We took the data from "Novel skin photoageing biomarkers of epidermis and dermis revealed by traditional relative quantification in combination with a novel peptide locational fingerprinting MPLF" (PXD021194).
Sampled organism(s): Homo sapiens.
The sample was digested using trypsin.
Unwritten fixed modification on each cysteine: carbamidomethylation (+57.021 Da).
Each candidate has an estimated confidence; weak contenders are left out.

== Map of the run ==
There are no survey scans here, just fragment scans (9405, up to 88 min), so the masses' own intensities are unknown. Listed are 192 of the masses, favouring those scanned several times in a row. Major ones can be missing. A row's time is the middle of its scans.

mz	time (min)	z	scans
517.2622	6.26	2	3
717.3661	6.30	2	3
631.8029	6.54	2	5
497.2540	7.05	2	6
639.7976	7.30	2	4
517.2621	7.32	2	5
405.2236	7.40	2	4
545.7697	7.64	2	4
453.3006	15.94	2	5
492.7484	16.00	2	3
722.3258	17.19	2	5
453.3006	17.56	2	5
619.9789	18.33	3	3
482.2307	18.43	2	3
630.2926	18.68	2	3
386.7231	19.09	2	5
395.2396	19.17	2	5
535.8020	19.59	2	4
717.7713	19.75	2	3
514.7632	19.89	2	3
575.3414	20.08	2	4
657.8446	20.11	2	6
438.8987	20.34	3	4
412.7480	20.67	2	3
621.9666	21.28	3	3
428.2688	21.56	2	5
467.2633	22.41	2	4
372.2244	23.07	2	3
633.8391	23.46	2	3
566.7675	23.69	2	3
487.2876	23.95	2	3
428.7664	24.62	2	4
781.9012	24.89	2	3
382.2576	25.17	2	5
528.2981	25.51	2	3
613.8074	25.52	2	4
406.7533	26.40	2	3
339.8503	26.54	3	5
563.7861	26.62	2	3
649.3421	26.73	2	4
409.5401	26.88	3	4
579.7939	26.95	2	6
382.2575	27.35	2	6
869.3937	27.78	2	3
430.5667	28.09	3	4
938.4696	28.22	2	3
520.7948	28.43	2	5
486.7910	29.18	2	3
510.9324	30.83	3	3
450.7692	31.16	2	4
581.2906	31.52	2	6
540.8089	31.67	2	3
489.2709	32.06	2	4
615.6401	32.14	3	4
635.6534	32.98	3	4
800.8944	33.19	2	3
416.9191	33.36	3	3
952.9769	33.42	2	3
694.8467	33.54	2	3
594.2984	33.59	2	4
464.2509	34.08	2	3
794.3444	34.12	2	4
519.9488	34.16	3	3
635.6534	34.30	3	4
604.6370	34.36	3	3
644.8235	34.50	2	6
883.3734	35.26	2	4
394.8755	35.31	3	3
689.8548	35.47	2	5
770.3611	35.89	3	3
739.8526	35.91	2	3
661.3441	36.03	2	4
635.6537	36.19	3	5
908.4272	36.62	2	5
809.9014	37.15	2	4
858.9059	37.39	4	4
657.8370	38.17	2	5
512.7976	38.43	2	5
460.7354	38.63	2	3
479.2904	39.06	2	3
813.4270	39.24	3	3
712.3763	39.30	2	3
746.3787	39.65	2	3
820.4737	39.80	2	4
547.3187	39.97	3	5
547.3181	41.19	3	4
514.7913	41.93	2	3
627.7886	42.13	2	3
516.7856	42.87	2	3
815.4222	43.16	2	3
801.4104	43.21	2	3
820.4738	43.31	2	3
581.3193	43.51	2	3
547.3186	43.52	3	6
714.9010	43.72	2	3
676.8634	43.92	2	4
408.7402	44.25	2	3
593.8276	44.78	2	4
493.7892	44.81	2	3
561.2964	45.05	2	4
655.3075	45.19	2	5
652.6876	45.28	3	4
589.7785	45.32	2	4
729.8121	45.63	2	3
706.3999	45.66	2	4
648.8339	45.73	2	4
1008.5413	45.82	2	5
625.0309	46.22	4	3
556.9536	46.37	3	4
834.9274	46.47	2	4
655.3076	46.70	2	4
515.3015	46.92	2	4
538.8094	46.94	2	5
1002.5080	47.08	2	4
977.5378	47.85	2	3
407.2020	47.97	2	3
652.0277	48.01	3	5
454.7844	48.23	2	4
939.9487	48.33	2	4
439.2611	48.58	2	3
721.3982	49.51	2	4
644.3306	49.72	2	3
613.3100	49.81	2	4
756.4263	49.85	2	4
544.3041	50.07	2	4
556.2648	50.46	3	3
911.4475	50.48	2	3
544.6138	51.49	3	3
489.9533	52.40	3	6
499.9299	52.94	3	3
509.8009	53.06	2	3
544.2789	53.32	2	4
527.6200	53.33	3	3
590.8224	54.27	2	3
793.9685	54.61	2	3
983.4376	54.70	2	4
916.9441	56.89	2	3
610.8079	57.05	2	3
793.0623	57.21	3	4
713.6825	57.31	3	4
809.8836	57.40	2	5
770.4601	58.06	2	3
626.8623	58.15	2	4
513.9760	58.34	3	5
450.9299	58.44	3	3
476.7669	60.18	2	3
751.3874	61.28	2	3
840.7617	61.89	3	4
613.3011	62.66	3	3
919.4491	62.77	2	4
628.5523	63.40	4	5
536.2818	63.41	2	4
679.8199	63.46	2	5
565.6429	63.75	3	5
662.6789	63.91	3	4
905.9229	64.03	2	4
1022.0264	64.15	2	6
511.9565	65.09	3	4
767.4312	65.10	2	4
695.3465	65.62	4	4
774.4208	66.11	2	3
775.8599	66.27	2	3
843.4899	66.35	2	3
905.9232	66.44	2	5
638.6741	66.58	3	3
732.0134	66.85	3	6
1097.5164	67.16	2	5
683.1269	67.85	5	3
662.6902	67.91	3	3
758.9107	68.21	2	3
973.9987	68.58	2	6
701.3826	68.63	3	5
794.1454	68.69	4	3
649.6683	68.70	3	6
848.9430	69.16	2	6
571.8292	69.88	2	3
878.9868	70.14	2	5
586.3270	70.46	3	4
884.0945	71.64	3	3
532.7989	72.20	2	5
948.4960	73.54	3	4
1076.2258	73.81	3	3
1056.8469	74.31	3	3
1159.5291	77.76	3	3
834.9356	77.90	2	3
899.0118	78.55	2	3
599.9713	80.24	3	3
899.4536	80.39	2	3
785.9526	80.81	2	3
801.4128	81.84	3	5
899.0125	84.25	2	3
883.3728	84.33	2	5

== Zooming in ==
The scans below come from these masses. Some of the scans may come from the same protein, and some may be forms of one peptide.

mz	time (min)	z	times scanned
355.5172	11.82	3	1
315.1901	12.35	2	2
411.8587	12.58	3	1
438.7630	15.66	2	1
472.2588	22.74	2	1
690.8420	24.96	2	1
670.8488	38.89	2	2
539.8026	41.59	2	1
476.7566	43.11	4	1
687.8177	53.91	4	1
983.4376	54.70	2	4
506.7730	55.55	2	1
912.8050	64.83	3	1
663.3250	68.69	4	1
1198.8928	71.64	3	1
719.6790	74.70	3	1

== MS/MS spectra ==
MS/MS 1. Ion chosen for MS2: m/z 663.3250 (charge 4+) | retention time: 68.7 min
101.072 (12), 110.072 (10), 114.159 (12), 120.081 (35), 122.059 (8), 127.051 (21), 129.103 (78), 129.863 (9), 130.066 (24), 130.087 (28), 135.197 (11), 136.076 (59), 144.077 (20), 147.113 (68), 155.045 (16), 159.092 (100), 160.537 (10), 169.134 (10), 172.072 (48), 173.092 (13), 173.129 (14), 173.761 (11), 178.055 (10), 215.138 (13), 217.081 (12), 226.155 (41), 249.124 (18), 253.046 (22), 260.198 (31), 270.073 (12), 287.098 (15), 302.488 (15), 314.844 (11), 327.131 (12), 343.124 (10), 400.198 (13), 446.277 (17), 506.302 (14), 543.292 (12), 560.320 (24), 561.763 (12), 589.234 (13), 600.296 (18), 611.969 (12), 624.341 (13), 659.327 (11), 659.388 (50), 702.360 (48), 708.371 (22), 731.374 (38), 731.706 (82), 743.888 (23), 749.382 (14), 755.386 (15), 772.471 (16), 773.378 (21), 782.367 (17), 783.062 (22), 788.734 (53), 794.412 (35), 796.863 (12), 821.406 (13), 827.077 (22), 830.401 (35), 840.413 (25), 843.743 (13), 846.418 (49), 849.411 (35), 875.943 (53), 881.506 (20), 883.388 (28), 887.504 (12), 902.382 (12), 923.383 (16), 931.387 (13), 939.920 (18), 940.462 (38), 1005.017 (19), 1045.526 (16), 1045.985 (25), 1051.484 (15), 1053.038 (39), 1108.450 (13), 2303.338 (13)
Best candidate: NGDTASPKEYTAGREADDIVNWLK, probability 0.99
Fragment annotation:
mz,ion
129.103,y1-18
130.087,y1-17
136.076,imm Y
144.077,a2
147.113,y1
155.045,b2-17
159.092,imm W
172.072,b2
173.092,internal TA
217.081,internal DT
226.155,internal PK
260.198,y2
270.073,b3-17
287.098,b3
400.198,internal VNW
446.277,y3
543.292,y4-17
560.320,y4
659.388,y5
702.360,y18^3
708.371,y12^2
731.374,y19^3
731.706,y19^3 iso1
743.888,y13^2
772.471,y6
788.734,y21^3
794.412,y14^2
827.077,y22^3
875.943,y15^2
883.388,b9-17
887.504,y7
940.462,y16^2
1045.985,b20^2
1053.038,y18^2

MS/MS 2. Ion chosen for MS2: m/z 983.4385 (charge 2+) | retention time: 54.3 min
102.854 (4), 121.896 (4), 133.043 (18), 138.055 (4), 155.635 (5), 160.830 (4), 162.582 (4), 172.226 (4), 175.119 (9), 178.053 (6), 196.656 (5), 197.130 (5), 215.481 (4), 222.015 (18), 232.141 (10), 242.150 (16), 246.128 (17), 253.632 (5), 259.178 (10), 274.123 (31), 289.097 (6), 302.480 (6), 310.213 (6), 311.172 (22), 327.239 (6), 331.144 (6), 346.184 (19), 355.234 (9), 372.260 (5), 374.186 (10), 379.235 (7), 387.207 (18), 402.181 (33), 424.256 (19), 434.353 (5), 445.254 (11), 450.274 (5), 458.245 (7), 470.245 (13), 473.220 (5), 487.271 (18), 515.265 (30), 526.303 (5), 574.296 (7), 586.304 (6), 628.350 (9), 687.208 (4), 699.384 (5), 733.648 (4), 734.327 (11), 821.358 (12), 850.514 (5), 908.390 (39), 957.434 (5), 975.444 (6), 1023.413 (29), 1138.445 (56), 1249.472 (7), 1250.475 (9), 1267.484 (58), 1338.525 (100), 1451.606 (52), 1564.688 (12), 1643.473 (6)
Best candidate: GALCLLAEDDSSCEVNGR, probability 0.99
Fragment annotation:
mz,ion
133.043,imm C(cam)
175.119,y1
232.141,y2
242.150,b3
246.128,internal LC-28
274.123,internal LC
346.184,y3
374.186,a4
387.207,internal LCL
402.181,b4
445.254,y4
458.245,internal ALCL
487.271,a5
515.265,b5
574.296,y5
628.350,b6
699.384,b7
734.327,y6
821.358,y7
908.390,y8
1023.413,y9
1138.445,y10
1249.472,y11-18
1250.475,y11-18 iso1
1267.484,y11
1338.525,y12
1451.606,y13
1564.688,y14

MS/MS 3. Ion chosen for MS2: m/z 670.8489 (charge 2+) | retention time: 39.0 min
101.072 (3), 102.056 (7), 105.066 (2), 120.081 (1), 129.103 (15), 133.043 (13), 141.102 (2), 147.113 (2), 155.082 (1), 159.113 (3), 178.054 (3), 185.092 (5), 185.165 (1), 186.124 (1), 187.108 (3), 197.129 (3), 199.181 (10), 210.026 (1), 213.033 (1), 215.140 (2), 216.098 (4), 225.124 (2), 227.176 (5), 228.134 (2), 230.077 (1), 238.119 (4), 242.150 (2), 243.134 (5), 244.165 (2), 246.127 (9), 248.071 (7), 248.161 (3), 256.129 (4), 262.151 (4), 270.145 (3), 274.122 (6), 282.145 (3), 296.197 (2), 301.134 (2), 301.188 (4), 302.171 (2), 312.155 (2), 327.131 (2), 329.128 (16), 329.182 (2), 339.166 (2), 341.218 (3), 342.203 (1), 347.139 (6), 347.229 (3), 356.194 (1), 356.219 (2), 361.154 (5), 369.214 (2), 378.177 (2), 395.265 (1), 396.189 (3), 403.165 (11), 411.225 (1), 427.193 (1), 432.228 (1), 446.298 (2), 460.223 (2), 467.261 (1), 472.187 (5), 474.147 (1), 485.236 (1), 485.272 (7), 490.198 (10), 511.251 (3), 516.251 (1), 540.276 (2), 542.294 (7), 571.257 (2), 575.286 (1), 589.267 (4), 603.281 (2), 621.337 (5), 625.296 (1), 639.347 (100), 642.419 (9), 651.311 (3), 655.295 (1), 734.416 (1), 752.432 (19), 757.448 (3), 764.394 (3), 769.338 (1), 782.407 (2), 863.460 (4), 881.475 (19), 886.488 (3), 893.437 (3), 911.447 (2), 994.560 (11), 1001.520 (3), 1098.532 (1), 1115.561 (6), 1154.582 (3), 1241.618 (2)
Best candidate: VSCLEIPGPSGPK, probability 0.99
Fragment annotation:
mz,ion
102.056,imm E
129.103,y1-18
133.043,imm C(cam)
147.113,y1
155.082,internal PG
159.113,a2
185.092,internal PS
187.108,b2
215.140,internal LE-28
225.124,internal LE-18
243.134,internal LE
244.165,y2
246.127,internal CL-28
248.071,internal SC
274.122,internal CL
301.188,y3
329.128,b3-18
339.166,internal PGPS
347.139,b3
356.219,internal LEI
361.154,internal SCL
396.189,internal PGPSG
403.165,internal CLE
432.228,a4
460.223,b4
467.261,y5-18
485.272,y5
490.198,internal SCLE
516.251,internal CLEI
542.294,y6
571.257,b5-18
589.267,b5
621.337,y7-18
639.347,y7
734.416,y8-18
752.432,y8
863.460,y9-18
881.475,y9
994.560,y10
1154.582,y11
1241.618,y12

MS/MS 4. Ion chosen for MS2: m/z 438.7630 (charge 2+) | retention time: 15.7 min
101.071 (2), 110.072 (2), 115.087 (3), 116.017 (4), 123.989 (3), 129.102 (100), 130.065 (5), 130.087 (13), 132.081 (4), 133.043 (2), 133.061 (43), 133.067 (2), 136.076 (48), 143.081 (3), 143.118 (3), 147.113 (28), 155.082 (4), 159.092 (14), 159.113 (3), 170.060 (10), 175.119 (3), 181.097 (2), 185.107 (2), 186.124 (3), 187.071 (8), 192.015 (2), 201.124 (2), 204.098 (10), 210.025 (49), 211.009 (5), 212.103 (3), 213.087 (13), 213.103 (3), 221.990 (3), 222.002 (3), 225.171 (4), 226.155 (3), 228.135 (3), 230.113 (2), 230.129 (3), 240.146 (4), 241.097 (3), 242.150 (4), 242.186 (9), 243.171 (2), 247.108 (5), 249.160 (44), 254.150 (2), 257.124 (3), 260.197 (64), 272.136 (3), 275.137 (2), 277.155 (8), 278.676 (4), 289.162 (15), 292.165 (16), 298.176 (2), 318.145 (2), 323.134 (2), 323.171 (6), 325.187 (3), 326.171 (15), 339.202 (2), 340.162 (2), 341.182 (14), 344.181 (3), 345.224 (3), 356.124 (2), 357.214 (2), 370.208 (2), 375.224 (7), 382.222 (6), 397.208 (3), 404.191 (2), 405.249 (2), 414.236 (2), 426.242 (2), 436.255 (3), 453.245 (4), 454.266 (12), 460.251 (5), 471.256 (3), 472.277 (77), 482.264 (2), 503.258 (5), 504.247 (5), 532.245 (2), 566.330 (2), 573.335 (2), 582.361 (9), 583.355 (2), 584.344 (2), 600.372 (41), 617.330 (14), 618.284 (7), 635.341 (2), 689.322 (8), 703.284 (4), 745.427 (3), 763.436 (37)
Best candidate: LPPPPDIK, probability 0.70; else something unlisted, probability 0.30
Fragment annotation:
mz,ion
129.102,y1-18
130.087,y1-17
147.113,y1
242.186,y2-18
243.171,y2-17
260.197,y2
292.165,internal PPP
326.171,internal PDI
357.214,y3-18
375.224,y3
382.222,y7^2
405.249,b4
454.266,y4-18
472.277,y4
504.247,internal PPPPD
617.330,b6
745.427,y7-18
763.436,y7

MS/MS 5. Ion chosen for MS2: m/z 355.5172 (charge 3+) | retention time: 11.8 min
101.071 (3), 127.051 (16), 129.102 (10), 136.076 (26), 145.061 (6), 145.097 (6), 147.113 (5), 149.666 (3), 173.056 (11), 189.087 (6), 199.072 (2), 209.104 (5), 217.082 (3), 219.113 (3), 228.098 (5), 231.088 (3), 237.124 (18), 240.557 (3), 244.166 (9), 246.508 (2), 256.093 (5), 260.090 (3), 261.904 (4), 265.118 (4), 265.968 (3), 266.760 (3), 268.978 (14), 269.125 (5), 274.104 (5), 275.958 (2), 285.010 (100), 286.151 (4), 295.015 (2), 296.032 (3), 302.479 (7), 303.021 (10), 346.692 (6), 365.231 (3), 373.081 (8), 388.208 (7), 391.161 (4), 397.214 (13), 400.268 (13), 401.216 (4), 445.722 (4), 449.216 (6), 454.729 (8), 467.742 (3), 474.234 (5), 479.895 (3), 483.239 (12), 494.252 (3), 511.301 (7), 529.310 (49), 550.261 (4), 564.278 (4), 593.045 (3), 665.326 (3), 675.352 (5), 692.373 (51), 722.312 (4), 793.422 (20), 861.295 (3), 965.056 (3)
Best candidate: VGDTYERPK, probability 0.99
Fragment annotation:
mz,ion
129.102,a2
136.076,imm Y
145.061,internal GD-28
147.113,y1
173.056,internal GD
189.087,internal DT-28
199.072,internal DT-18
217.082,internal DT
237.124,internal TY-28
244.166,y2
256.093,internal GDT-18
265.118,internal TY
274.104,internal GDT
286.151,internal ER
346.692,y5^2
388.208,y6-18^2
397.214,y6^2
400.268,y3
445.722,y7-18^2
449.216,internal YER
454.729,y7^2
474.234,y8-18^2
483.239,y8^2
511.301,y4-18
529.310,y4
550.261,internal TYER
675.352,y5-17
692.373,y5
793.422,y6

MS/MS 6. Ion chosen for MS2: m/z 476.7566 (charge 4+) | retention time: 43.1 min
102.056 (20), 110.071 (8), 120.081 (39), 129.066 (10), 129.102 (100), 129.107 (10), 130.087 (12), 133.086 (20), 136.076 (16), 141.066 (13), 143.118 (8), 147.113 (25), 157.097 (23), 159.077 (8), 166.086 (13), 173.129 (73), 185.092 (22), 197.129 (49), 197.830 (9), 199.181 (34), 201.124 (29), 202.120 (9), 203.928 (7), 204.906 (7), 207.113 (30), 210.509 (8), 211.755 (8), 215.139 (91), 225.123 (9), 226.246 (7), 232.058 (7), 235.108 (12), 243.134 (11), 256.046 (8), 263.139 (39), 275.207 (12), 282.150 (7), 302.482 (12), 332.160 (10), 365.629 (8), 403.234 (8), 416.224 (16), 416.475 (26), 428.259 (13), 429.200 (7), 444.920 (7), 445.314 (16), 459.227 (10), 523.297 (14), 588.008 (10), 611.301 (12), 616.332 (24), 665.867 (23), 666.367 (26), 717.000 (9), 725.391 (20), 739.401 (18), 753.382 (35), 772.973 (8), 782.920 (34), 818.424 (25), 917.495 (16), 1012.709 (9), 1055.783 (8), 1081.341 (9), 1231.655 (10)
Best candidate: ELPSFVGEKVDEEGLKK, probability 0.99
Fragment annotation:
mz,ion
102.056,a1
120.081,imm F
129.102,y1-18
130.087,y1-17
147.113,y1
215.139,a2
225.123,b2-18
243.134,b2
275.207,y2
332.160,internal PSF
416.224,y15^4
416.475,y15^4 iso1
429.200,internal EEGL
445.314,y4
523.297,y9^2
616.332,y11^2
665.867,y12^2
666.367,y12^2 iso1
739.401,y13^2
782.920,y14^2
818.424,y7
917.495,y8
1231.655,y11

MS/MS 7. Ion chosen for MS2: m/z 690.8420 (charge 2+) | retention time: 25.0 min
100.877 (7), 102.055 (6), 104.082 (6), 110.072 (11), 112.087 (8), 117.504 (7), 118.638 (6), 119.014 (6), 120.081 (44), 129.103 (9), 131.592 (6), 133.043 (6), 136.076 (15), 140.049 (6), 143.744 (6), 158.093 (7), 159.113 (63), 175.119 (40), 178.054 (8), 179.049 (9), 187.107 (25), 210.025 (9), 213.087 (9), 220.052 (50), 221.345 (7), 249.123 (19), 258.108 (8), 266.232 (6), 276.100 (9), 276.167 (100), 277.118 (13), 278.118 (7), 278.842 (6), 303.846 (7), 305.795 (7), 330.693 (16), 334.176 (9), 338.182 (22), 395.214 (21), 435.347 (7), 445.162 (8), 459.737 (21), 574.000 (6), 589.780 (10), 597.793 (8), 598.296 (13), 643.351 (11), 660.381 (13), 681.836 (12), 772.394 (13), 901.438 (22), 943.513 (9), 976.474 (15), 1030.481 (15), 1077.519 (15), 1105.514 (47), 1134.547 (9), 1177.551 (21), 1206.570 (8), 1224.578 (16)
Best candidate: SVFEEEVRETR, probability 0.99
Fragment annotation:
mz,ion
102.055,imm E
112.087,imm R-17
120.081,imm F
158.093,y1-17
159.113,a2
175.119,y1
187.107,b2
249.123,internal FE-28
276.167,y2
277.118,internal FE
330.693,y5^2
334.176,b3
395.214,y6^2
459.737,y7^2
597.793,y9^2
643.351,y5-17
660.381,y5
681.836,parent-18^2
772.394,y6-17
901.438,y7-17
976.474,b8
1030.481,y8-17
1077.519,a9
1105.514,b9
1177.551,y9-17
1206.570,b10

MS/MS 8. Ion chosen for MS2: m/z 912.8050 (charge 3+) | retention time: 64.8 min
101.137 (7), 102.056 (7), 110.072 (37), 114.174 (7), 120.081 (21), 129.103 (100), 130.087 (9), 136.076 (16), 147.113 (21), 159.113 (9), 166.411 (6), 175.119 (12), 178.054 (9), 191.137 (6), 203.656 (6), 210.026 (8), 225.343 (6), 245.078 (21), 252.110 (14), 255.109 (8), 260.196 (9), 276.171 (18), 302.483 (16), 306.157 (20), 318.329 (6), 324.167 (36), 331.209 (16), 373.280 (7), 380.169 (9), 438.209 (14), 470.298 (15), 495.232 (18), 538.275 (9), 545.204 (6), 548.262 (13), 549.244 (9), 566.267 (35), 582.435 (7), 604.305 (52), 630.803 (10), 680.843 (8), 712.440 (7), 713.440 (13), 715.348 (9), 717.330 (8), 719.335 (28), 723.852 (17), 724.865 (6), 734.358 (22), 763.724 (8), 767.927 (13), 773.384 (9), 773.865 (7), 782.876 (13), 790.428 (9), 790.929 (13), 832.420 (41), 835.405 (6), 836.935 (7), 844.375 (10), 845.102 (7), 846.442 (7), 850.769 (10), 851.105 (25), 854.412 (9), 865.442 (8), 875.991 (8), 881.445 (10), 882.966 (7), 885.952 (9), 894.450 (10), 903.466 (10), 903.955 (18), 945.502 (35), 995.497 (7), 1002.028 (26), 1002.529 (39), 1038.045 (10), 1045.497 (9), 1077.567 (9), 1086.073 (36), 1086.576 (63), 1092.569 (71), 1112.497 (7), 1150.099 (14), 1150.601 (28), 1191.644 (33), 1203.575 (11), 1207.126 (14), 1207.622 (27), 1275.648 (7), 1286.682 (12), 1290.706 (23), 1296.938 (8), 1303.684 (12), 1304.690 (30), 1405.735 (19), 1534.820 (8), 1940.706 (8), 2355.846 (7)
Best candidate: SVHNGAPAPVSGEKDVVFLLDGSEGVR, probability 0.99
Fragment annotation:
mz,ion
102.056,imm E
110.072,imm H
120.081,imm F
159.113,a2
175.119,y1
252.110,internal HN
306.157,b3-18
324.167,b3
331.209,y3
380.169,internal HNGA
438.209,b4
495.232,b5
538.275,y10-17^2
548.262,b6-18
549.244,b6-17
566.267,b6
604.305,y6
717.330,b8-17
719.335,y7
723.852,b15^2
734.358,b8
773.384,b16^2
832.420,y8
850.769,y25^3
851.105,y25^3 iso1
945.502,y9
1002.028,y19^2
1002.529,y19^2 iso1
1077.567,y21-17^2
1086.073,y21^2
1086.576,y21^2 iso1
1092.569,y10
1150.099,y23^2
1150.601,y23^2 iso1
1191.644,y11
1203.575,b13
1207.126,y24^2
1207.622,y24^2 iso1
1275.648,y25^2
1290.706,y12
1405.735,y13

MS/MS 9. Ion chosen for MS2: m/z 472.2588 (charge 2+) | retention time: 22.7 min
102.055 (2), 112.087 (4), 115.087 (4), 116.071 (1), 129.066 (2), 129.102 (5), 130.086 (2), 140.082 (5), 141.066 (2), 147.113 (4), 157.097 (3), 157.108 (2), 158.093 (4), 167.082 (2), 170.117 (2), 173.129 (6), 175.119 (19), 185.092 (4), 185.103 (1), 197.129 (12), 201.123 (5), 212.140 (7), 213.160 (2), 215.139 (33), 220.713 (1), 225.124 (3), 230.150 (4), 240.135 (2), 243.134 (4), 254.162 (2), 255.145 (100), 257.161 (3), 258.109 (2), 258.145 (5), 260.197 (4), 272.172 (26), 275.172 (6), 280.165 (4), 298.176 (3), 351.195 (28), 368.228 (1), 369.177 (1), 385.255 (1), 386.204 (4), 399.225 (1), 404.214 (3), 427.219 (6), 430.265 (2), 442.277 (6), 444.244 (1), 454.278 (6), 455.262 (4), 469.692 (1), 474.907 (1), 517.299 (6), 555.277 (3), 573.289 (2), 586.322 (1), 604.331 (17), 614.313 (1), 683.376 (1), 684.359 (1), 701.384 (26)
Best candidate: ELPSLEQK, probability 0.99
Fragment annotation:
mz,ion
102.055,a1
129.102,y1-18
130.086,y1-17
147.113,y1
215.139,a2
225.124,b2-18
243.134,b2
257.161,y2-18
258.145,y2-17
275.172,y2
280.165,internal LPS-18
298.176,internal LPS
351.195,y6^2
386.204,y3-18
399.225,y7-17^2
404.214,y3
427.219,b4
517.299,y4
555.277,internal PSLEQ
586.322,y5-18
604.331,y5
683.376,y6-18
684.359,y6-17
701.384,y6

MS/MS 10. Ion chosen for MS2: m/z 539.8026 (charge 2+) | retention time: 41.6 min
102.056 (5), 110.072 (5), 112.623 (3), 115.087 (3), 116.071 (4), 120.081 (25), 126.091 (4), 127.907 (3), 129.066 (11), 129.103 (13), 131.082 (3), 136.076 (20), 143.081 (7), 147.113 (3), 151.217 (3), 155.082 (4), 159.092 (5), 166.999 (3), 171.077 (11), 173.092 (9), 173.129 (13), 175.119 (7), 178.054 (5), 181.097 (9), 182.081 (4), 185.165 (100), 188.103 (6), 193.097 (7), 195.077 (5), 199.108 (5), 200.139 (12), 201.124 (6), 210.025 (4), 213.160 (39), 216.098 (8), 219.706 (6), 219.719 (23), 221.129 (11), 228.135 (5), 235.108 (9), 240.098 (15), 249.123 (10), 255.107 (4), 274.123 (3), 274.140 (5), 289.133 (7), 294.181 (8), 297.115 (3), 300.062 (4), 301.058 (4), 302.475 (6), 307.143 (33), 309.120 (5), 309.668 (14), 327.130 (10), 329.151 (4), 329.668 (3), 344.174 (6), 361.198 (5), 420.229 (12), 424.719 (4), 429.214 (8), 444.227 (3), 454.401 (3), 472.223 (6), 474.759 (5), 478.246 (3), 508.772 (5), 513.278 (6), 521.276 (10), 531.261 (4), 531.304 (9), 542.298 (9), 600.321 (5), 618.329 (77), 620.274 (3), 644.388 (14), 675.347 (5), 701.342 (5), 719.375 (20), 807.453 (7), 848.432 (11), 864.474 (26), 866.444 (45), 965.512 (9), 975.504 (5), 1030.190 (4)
Best candidate: IVFTPTICK, probability 0.99
Fragment annotation:
mz,ion
120.081,imm F
129.103,y1-18
147.113,y1
181.097,internal TP-18
185.165,a2
199.108,internal TP
213.160,b2
221.129,internal FT-28
249.123,internal FT
274.123,internal IC
289.133,y2-18
307.143,y2
309.668,y5^2
420.229,y3
424.719,y7-18^2
472.223,internal PTIC
521.276,y4
600.321,y5-18
618.329,y5
719.375,y6
848.432,y7-18
866.444,y7
965.512,y8

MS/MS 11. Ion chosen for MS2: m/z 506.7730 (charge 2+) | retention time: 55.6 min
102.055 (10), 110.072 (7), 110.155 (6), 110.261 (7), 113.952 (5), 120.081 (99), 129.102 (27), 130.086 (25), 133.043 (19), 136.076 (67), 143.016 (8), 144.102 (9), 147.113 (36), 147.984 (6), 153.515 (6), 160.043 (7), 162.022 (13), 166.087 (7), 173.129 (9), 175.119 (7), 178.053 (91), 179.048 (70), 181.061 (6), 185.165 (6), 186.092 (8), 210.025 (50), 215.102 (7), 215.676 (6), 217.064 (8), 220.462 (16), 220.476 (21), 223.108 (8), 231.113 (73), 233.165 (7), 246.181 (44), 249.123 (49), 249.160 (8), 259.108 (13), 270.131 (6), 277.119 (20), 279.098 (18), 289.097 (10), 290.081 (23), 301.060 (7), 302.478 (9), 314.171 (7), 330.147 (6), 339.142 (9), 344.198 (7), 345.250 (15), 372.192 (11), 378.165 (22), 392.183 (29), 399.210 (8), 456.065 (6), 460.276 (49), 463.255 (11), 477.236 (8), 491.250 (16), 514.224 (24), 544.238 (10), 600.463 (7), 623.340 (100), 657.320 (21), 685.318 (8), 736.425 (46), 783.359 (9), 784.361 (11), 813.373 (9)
Best candidate: EFLYDVVK, probability 0.99
Fragment annotation:
mz,ion
102.055,a1
120.081,imm F
129.102,y1-18
130.086,y1-17
136.076,imm Y
147.113,y1
215.102,internal DV
246.181,y2
249.123,a2
259.108,b2-18
277.119,b2
279.098,internal YD
314.171,internal DVV
345.250,y3
372.192,b3-18
378.165,internal YDV
392.183,internal LYD
460.276,y4
477.236,internal YDVV
491.250,internal LYDV
623.340,y5
736.425,y6

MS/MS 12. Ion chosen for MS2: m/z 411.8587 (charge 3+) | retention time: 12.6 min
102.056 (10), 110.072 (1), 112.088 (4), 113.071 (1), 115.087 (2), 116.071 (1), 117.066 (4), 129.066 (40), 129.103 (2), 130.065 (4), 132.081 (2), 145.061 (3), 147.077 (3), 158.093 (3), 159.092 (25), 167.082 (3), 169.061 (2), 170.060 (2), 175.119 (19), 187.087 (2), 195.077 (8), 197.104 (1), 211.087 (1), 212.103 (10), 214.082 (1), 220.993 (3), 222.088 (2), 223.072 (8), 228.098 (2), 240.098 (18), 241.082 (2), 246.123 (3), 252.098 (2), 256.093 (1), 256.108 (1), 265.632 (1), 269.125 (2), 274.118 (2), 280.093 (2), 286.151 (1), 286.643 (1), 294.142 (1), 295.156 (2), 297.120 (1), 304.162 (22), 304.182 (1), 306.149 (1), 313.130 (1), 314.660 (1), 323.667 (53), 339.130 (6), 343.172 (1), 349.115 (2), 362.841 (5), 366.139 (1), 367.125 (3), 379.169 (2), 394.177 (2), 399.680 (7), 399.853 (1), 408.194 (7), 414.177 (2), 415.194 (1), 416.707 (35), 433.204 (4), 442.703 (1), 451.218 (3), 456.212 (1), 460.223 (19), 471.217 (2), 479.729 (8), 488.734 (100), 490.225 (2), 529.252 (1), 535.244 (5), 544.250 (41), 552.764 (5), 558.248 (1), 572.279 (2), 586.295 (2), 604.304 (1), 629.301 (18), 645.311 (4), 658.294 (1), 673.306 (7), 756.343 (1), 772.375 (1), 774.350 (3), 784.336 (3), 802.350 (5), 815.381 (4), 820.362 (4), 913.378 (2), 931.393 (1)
Best candidate: EQGSWGREER, probability 0.99
Fragment annotation:
mz,ion
102.056,a1
112.088,imm R-17
117.066,internal GS-28
145.061,internal GS
158.093,y1-17
159.092,imm W
175.119,y1
240.098,b2-18
241.082,b2-17
246.123,internal SW-28
256.108,internal SW-18
274.118,internal SW
286.151,y2-18
286.643,y4-17^2
295.156,y4^2
297.120,b3-18
304.162,y2
314.660,y5-18^2
323.667,y5^2
343.172,internal GRE
408.194,y6-17^2
415.194,y3-18
416.707,y6^2
433.204,y3
451.218,y7-18^2
460.223,y7^2
479.729,y8-18^2
488.734,y8^2
529.252,internal WGRE
544.250,y9-17^2
552.764,y9^2
572.279,y4-17
629.301,y5-17
784.336,b7-17
815.381,y6-17
913.378,b8-17

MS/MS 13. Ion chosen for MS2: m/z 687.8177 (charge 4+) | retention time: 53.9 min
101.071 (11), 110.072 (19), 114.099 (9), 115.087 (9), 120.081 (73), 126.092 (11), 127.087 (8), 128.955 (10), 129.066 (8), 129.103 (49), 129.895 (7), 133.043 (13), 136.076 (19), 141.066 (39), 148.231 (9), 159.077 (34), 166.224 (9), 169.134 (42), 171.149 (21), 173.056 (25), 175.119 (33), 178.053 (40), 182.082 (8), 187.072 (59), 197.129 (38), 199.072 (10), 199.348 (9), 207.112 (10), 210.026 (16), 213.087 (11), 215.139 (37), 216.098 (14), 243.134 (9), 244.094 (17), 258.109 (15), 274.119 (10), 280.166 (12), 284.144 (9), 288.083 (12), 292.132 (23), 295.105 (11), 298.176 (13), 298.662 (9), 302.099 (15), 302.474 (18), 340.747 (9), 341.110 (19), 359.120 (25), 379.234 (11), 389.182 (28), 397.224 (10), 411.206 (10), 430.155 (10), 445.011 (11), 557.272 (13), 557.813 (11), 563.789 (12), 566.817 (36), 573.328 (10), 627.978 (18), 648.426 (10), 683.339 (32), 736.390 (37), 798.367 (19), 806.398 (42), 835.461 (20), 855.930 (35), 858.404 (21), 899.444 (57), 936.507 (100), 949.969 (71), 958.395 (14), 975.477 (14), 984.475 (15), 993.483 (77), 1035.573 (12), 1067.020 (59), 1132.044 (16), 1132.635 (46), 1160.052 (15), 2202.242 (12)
Best candidate: ADDGAGEFSTSVTRPSVLCDGQWHR, probability 0.99
Fragment annotation:
mz,ion
101.071,imm Q
110.072,imm H
120.081,imm F
133.043,imm C(cam)
159.077,a2
175.119,y1
187.072,b2
244.094,internal DGA
258.109,internal AGE
288.083,internal DDG
302.099,b3
341.110,b4-18
359.120,b4
430.155,b5
557.272,internal PSVLC
683.339,y5
798.367,y6
806.398,y13^2
855.930,y14^2
899.444,y15^2
949.969,y16^2
958.395,y7
984.475,y17-18^2
993.483,y17^2
1067.020,y18^2
1160.052,y20^2

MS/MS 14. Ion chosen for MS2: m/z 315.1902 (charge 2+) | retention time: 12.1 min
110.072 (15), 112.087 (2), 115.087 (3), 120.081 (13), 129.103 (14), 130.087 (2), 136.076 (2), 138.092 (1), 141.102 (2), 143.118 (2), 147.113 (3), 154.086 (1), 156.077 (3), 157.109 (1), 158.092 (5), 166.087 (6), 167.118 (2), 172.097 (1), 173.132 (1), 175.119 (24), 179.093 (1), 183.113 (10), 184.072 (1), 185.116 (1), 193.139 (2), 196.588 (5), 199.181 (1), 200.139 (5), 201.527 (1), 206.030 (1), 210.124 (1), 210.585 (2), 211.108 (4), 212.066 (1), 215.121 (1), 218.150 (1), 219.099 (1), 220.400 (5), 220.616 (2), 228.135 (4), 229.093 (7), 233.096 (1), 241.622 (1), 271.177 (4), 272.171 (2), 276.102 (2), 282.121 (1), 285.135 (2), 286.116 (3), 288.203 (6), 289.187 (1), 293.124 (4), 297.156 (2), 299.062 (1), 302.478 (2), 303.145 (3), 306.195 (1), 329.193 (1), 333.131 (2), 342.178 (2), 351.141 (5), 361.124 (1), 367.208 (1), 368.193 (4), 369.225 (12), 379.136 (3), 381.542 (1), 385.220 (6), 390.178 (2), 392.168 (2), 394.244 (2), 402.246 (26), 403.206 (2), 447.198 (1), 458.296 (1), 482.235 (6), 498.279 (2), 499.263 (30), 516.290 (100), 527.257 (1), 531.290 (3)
Best candidate: LGGGGLR, probability 0.90
Fragment annotation:
mz,ion
112.087,imm R-17
143.118,a2
157.109,y1-18
158.092,y1-17
175.119,y1
200.139,a3
210.124,b3-18
228.135,b3
229.093,internal GGGG
271.177,y2-17
288.203,y2
342.178,b5
385.220,y4-17
402.246,y4
499.263,y6-17
516.290,y6

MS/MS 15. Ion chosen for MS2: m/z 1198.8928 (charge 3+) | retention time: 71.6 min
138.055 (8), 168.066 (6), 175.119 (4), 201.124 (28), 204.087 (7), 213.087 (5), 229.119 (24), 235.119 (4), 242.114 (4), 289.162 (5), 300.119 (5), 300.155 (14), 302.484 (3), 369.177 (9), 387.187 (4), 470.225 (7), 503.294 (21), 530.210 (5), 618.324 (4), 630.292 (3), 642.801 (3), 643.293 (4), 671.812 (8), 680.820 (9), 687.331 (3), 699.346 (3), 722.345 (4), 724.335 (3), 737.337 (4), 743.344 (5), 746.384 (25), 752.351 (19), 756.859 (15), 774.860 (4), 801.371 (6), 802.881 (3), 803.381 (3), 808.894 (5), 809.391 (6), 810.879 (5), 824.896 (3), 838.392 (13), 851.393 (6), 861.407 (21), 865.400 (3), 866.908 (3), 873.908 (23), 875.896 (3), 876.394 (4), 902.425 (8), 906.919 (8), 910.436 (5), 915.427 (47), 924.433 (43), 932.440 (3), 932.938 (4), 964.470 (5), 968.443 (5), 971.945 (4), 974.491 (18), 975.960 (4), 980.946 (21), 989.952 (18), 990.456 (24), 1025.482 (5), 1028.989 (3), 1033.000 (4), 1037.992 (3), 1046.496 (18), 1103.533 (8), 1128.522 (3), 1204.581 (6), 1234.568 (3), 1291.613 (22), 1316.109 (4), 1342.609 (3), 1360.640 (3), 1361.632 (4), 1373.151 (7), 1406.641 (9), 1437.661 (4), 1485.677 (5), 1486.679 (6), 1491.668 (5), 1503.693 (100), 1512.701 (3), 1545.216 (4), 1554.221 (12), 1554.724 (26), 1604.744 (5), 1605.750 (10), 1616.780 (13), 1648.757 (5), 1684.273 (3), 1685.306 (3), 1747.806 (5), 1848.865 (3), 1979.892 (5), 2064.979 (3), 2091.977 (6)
Best candidate: DIASTPHELYRNDYATMLPDSTEIDQDTINR, probability 0.99
Fragment annotation:
mz,ion
175.119,y1
201.124,a2
213.087,internal PD
229.119,b2
235.119,internal PH
289.162,y2
300.119,internal PDS
300.155,b3
369.177,b4-18
387.187,b4
470.225,b5-18
503.294,y4
530.210,internal PDSTE
618.324,y5
643.293,internal PDSTEI
699.346,b12^2
722.345,b7
743.344,y13-18^2
746.384,y6
752.351,y13^2
756.859,b13^2
808.894,y14^2
809.391,y14^2 iso1
838.392,b14^2
851.393,b8
861.407,y7
865.400,b15-17^2
873.908,b15^2
915.427,b16-18^2
924.433,b16^2
964.470,b9
974.491,y8
980.946,b17-18^2
989.952,b17^2
990.456,b17^2 iso1
1046.496,b18^2
1103.533,y9
1204.581,y10
1234.568,y21^2
1291.613,y11
1316.109,y22^2
1406.641,y12
1485.677,y13-18
1486.679,y13-17
1503.693,y13
1512.701,b13
1545.216,y26-18^2
1554.221,y26^2
1554.724,y26^2 iso1
1604.744,y27^2
1616.780,y14
1747.806,y15
1848.865,y16
2091.977,b18

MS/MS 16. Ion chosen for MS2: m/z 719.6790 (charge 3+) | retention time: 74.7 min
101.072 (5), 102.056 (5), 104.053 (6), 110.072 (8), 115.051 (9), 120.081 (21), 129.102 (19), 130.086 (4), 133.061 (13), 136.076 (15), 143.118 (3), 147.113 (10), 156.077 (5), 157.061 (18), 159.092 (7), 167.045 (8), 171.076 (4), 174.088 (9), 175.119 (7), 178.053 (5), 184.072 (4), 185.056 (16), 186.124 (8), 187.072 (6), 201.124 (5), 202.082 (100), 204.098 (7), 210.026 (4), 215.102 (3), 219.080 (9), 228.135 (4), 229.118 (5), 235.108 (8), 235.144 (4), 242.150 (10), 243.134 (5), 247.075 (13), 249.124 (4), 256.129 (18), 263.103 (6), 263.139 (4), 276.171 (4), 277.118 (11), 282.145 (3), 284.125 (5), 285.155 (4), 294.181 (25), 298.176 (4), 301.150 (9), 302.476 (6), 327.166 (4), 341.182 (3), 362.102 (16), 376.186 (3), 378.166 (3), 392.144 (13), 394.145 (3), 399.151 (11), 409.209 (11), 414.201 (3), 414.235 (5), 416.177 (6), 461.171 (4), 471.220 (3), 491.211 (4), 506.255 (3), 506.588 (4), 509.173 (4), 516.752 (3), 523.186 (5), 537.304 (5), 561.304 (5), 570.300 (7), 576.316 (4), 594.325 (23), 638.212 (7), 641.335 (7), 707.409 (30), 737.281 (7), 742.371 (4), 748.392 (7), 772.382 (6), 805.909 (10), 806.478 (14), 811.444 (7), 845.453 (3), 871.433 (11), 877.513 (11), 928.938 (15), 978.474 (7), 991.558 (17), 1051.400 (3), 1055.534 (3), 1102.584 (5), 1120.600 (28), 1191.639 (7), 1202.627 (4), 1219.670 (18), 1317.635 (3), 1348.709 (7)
Best candidate: SNVDMDFEVENAVLGKDFK, probability 0.99
Fragment annotation:
mz,ion
102.056,imm E
104.053,imm M
120.081,imm F
129.102,y1-18
130.086,y1-17
147.113,y1
174.088,a2
184.072,b2-18
185.056,b2-17
186.124,internal GK
201.124,internal EV-28
202.082,b2
215.102,internal VD
219.080,internal DM-28
229.118,internal EV
235.108,internal DF-28
247.075,internal DM
249.124,internal FE-28
263.103,internal DF
276.171,y2-18
277.118,internal FE
284.125,b3-17
285.155,internal NAV
294.181,y2
301.150,b3
362.102,internal DMD
376.186,internal FEV
392.144,internal DFE
394.145,internal MDF
399.151,b4-17
409.209,y3
414.201,internal VENA
414.235,internal LGKD
416.177,b4
461.171,internal VDMD
491.211,internal DFEV
509.173,internal DMDF
523.186,internal MDFE
537.304,y4
576.316,y5-18
594.325,y5
707.409,y6
748.392,y13^2
805.909,y14^2
806.478,y7
871.433,y15^2
877.513,y8
928.938,y16^2
978.474,y17^2
991.558,y9
1102.584,y10-18
1120.600,y10
1219.670,y11
1348.709,y12

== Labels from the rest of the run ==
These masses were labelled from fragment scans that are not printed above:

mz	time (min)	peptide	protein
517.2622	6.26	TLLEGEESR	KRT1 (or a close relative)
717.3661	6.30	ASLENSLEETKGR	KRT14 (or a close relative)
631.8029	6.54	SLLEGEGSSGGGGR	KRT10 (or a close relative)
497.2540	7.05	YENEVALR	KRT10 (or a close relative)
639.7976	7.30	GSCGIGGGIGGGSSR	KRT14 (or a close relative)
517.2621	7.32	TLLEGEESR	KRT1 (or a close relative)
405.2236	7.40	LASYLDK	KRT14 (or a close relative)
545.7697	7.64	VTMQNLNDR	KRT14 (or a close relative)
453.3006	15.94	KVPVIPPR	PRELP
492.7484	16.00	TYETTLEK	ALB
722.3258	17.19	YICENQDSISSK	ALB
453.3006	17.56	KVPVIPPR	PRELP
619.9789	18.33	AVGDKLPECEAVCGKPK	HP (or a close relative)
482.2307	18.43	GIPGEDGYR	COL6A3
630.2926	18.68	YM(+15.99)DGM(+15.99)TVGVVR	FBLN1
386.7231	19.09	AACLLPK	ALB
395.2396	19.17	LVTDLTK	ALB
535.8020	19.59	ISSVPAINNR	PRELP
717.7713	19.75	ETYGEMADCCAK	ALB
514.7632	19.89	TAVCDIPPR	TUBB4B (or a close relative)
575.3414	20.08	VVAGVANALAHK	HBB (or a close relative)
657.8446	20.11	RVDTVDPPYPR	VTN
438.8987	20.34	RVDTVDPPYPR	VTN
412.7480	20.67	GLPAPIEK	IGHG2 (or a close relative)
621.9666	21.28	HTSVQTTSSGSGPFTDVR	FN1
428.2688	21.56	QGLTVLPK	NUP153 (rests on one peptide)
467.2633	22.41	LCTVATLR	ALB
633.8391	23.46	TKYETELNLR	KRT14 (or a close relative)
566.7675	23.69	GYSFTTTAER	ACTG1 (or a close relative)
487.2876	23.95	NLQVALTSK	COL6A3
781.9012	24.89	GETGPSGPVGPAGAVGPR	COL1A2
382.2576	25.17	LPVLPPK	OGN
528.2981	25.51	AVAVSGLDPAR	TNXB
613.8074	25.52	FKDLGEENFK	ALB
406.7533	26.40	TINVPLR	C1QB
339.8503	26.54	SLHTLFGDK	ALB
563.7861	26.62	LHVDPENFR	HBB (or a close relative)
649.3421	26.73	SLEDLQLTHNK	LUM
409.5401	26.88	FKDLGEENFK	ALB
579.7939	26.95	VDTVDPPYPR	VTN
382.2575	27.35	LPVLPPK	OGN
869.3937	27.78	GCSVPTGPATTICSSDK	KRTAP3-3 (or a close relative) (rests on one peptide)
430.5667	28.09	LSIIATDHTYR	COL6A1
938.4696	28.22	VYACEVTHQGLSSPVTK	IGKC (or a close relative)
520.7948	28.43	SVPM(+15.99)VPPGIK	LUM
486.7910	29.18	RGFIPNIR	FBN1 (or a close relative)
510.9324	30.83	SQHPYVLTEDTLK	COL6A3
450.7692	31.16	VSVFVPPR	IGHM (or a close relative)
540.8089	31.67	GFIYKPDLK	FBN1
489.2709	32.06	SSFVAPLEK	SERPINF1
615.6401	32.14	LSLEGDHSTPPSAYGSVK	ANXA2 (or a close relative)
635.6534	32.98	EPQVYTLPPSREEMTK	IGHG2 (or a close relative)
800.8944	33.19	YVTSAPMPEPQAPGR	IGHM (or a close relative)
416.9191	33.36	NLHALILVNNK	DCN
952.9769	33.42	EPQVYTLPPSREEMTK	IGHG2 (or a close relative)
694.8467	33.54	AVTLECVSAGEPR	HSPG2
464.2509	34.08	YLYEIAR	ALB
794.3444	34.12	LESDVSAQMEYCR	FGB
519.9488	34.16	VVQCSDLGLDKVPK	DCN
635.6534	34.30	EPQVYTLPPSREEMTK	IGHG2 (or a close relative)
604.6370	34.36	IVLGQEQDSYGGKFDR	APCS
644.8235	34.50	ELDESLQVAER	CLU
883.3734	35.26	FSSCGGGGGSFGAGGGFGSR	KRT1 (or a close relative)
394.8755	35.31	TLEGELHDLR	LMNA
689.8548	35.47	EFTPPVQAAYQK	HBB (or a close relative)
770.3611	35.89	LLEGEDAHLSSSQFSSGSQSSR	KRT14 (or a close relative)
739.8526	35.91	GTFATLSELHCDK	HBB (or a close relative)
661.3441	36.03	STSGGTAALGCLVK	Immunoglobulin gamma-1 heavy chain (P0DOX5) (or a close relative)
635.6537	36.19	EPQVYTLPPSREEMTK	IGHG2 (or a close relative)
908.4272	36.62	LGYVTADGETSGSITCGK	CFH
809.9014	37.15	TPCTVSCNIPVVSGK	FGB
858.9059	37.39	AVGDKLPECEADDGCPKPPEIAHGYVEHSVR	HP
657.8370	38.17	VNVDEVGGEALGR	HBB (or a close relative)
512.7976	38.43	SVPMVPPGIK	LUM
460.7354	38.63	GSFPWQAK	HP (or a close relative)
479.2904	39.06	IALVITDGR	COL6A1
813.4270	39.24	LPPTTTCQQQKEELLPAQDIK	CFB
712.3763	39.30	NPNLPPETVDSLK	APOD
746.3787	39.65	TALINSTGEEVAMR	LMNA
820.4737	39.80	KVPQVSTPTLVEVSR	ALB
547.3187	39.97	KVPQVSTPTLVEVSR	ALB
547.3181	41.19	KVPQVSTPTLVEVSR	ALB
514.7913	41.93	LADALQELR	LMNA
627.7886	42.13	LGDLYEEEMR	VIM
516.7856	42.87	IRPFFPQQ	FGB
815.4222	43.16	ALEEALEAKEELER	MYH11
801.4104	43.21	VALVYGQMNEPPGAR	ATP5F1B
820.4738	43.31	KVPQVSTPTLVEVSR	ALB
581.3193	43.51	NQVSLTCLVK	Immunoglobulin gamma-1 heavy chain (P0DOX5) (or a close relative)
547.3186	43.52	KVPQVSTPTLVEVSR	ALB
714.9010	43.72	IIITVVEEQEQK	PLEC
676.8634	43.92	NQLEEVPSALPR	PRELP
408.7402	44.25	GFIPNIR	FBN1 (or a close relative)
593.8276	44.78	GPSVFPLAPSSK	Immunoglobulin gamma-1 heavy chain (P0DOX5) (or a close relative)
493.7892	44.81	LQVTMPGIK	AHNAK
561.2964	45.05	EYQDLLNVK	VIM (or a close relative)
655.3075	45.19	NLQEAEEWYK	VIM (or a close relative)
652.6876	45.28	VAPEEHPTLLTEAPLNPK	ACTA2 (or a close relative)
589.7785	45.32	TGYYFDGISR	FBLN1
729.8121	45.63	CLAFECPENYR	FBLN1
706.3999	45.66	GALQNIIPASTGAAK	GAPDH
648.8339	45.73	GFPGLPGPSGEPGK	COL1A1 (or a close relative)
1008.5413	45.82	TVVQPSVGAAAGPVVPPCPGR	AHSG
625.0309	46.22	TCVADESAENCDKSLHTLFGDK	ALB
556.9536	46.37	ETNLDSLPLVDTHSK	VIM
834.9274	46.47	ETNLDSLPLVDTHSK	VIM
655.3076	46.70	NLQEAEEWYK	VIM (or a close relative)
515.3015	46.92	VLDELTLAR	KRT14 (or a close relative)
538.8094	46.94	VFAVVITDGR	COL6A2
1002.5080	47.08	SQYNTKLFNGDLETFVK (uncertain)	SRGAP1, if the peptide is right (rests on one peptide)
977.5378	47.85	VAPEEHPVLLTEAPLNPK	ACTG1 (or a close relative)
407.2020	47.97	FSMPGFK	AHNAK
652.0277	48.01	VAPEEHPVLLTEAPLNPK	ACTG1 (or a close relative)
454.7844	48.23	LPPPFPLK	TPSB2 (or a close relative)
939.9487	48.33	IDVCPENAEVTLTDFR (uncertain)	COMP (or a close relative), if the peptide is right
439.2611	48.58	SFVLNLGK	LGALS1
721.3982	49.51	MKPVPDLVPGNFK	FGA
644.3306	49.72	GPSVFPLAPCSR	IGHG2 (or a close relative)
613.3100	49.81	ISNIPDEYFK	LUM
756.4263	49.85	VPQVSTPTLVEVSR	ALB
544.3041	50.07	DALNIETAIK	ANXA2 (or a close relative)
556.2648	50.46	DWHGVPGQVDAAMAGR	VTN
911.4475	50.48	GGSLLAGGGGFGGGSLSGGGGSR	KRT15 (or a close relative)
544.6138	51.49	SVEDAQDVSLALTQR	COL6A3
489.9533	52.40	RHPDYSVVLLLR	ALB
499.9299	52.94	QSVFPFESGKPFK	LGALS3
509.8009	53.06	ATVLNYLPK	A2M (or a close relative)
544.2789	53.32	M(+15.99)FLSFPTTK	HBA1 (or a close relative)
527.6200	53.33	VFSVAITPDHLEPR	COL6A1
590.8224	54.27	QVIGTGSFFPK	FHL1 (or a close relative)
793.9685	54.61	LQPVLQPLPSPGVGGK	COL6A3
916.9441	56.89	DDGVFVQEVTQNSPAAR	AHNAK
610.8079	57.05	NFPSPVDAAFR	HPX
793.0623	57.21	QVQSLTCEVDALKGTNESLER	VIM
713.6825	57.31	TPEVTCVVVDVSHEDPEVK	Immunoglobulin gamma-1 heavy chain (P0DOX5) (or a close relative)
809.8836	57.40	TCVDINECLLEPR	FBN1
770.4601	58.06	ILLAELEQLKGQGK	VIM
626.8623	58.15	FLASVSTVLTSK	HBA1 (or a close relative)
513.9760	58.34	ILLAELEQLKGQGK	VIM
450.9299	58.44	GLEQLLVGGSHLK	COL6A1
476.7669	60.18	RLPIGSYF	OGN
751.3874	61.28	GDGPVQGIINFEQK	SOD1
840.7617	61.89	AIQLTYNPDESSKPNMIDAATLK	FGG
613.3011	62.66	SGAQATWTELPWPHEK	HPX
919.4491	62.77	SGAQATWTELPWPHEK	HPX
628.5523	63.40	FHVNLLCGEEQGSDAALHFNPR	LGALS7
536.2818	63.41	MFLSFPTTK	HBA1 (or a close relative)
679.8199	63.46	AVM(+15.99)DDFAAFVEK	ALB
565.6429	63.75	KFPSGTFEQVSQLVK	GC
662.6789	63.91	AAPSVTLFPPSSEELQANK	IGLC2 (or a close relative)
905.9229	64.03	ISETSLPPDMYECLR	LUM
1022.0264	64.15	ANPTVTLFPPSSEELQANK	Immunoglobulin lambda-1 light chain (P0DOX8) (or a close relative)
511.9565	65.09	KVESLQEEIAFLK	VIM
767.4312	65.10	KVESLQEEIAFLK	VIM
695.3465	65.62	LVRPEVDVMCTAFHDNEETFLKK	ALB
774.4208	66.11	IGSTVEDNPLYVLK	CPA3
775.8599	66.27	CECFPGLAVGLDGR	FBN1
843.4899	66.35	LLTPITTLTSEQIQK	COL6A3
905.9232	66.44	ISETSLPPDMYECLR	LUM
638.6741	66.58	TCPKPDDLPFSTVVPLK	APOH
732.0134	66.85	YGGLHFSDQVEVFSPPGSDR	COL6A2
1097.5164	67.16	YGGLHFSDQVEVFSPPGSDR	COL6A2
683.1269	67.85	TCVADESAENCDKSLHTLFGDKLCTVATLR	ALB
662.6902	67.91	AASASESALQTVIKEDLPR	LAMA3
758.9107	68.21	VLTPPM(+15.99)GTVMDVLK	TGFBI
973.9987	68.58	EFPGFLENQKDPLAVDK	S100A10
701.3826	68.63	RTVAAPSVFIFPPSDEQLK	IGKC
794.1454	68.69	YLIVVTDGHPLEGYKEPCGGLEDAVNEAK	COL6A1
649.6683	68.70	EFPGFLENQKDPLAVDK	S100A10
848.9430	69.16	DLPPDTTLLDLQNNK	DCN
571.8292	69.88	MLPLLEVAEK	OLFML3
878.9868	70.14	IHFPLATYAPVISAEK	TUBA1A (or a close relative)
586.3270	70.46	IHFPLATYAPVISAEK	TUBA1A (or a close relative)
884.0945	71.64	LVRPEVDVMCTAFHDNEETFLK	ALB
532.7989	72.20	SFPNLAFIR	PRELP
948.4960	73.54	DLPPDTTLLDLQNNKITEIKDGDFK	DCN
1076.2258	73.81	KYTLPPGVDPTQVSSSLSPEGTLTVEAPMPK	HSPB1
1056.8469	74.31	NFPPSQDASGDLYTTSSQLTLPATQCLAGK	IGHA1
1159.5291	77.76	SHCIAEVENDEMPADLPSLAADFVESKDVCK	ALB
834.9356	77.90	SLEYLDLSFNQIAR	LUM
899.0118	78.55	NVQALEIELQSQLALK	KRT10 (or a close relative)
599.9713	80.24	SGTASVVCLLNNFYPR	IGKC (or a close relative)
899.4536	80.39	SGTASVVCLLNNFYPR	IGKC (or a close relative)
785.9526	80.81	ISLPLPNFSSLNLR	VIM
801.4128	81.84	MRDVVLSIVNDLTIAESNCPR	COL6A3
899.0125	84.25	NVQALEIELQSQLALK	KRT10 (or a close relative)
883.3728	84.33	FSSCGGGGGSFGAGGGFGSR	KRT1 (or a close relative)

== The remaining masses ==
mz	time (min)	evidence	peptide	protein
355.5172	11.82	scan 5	VGDTYERPK	FN1
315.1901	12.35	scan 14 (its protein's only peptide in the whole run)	LGGGGLR	MEX3A (rests on one peptide)
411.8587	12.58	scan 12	EQGSWGREER	LGALS7
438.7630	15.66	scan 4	LPPPPDIK (uncertain)	-
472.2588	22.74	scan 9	ELPSLEQK	COL6A3
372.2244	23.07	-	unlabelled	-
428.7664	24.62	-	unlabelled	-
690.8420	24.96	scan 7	SVFEEEVRETR	LMNB2
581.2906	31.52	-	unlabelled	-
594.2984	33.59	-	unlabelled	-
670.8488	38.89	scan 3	VSCLEIPGPSGPK	COL6A2
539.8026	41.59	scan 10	IVFTPTICK	LTBP2
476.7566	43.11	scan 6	ELPSFVGEKVDEEGLKK	S100A2
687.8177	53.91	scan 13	ADDGAGEFSTSVTRPSVLCDGQWHR	LAMA5
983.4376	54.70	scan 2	GALCLLAEDDSSCEVNGR	CCN5
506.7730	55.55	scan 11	EFLYDVVK	COL6A3
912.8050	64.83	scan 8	SVHNGAPAPVSGEKDVVFLLDGSEGVR	COL6A3
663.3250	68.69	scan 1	NGDTASPKEYTAGREADDIVNWLK	P4HB
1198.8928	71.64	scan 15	DIASTPHELYRNDYATMLPDSTEIDQDTINR	COL6A2
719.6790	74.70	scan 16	SNVDMDFEVENAVLGKDFK	F13A1

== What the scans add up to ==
- Scans 3 and 15: 2 peptides of Collagen alpha-2(VI) chain (COL6A2, P12110). These scans cover residues 203-233 and 249-261 of its 1019 residues.
- Scans 8, 9 and 11: 3 peptides of Collagen alpha-3(VI) chain (COL6A3, P12111). These scans cover residues 60-67, 1015-1041 and 1396-1403 of its 3177 residues.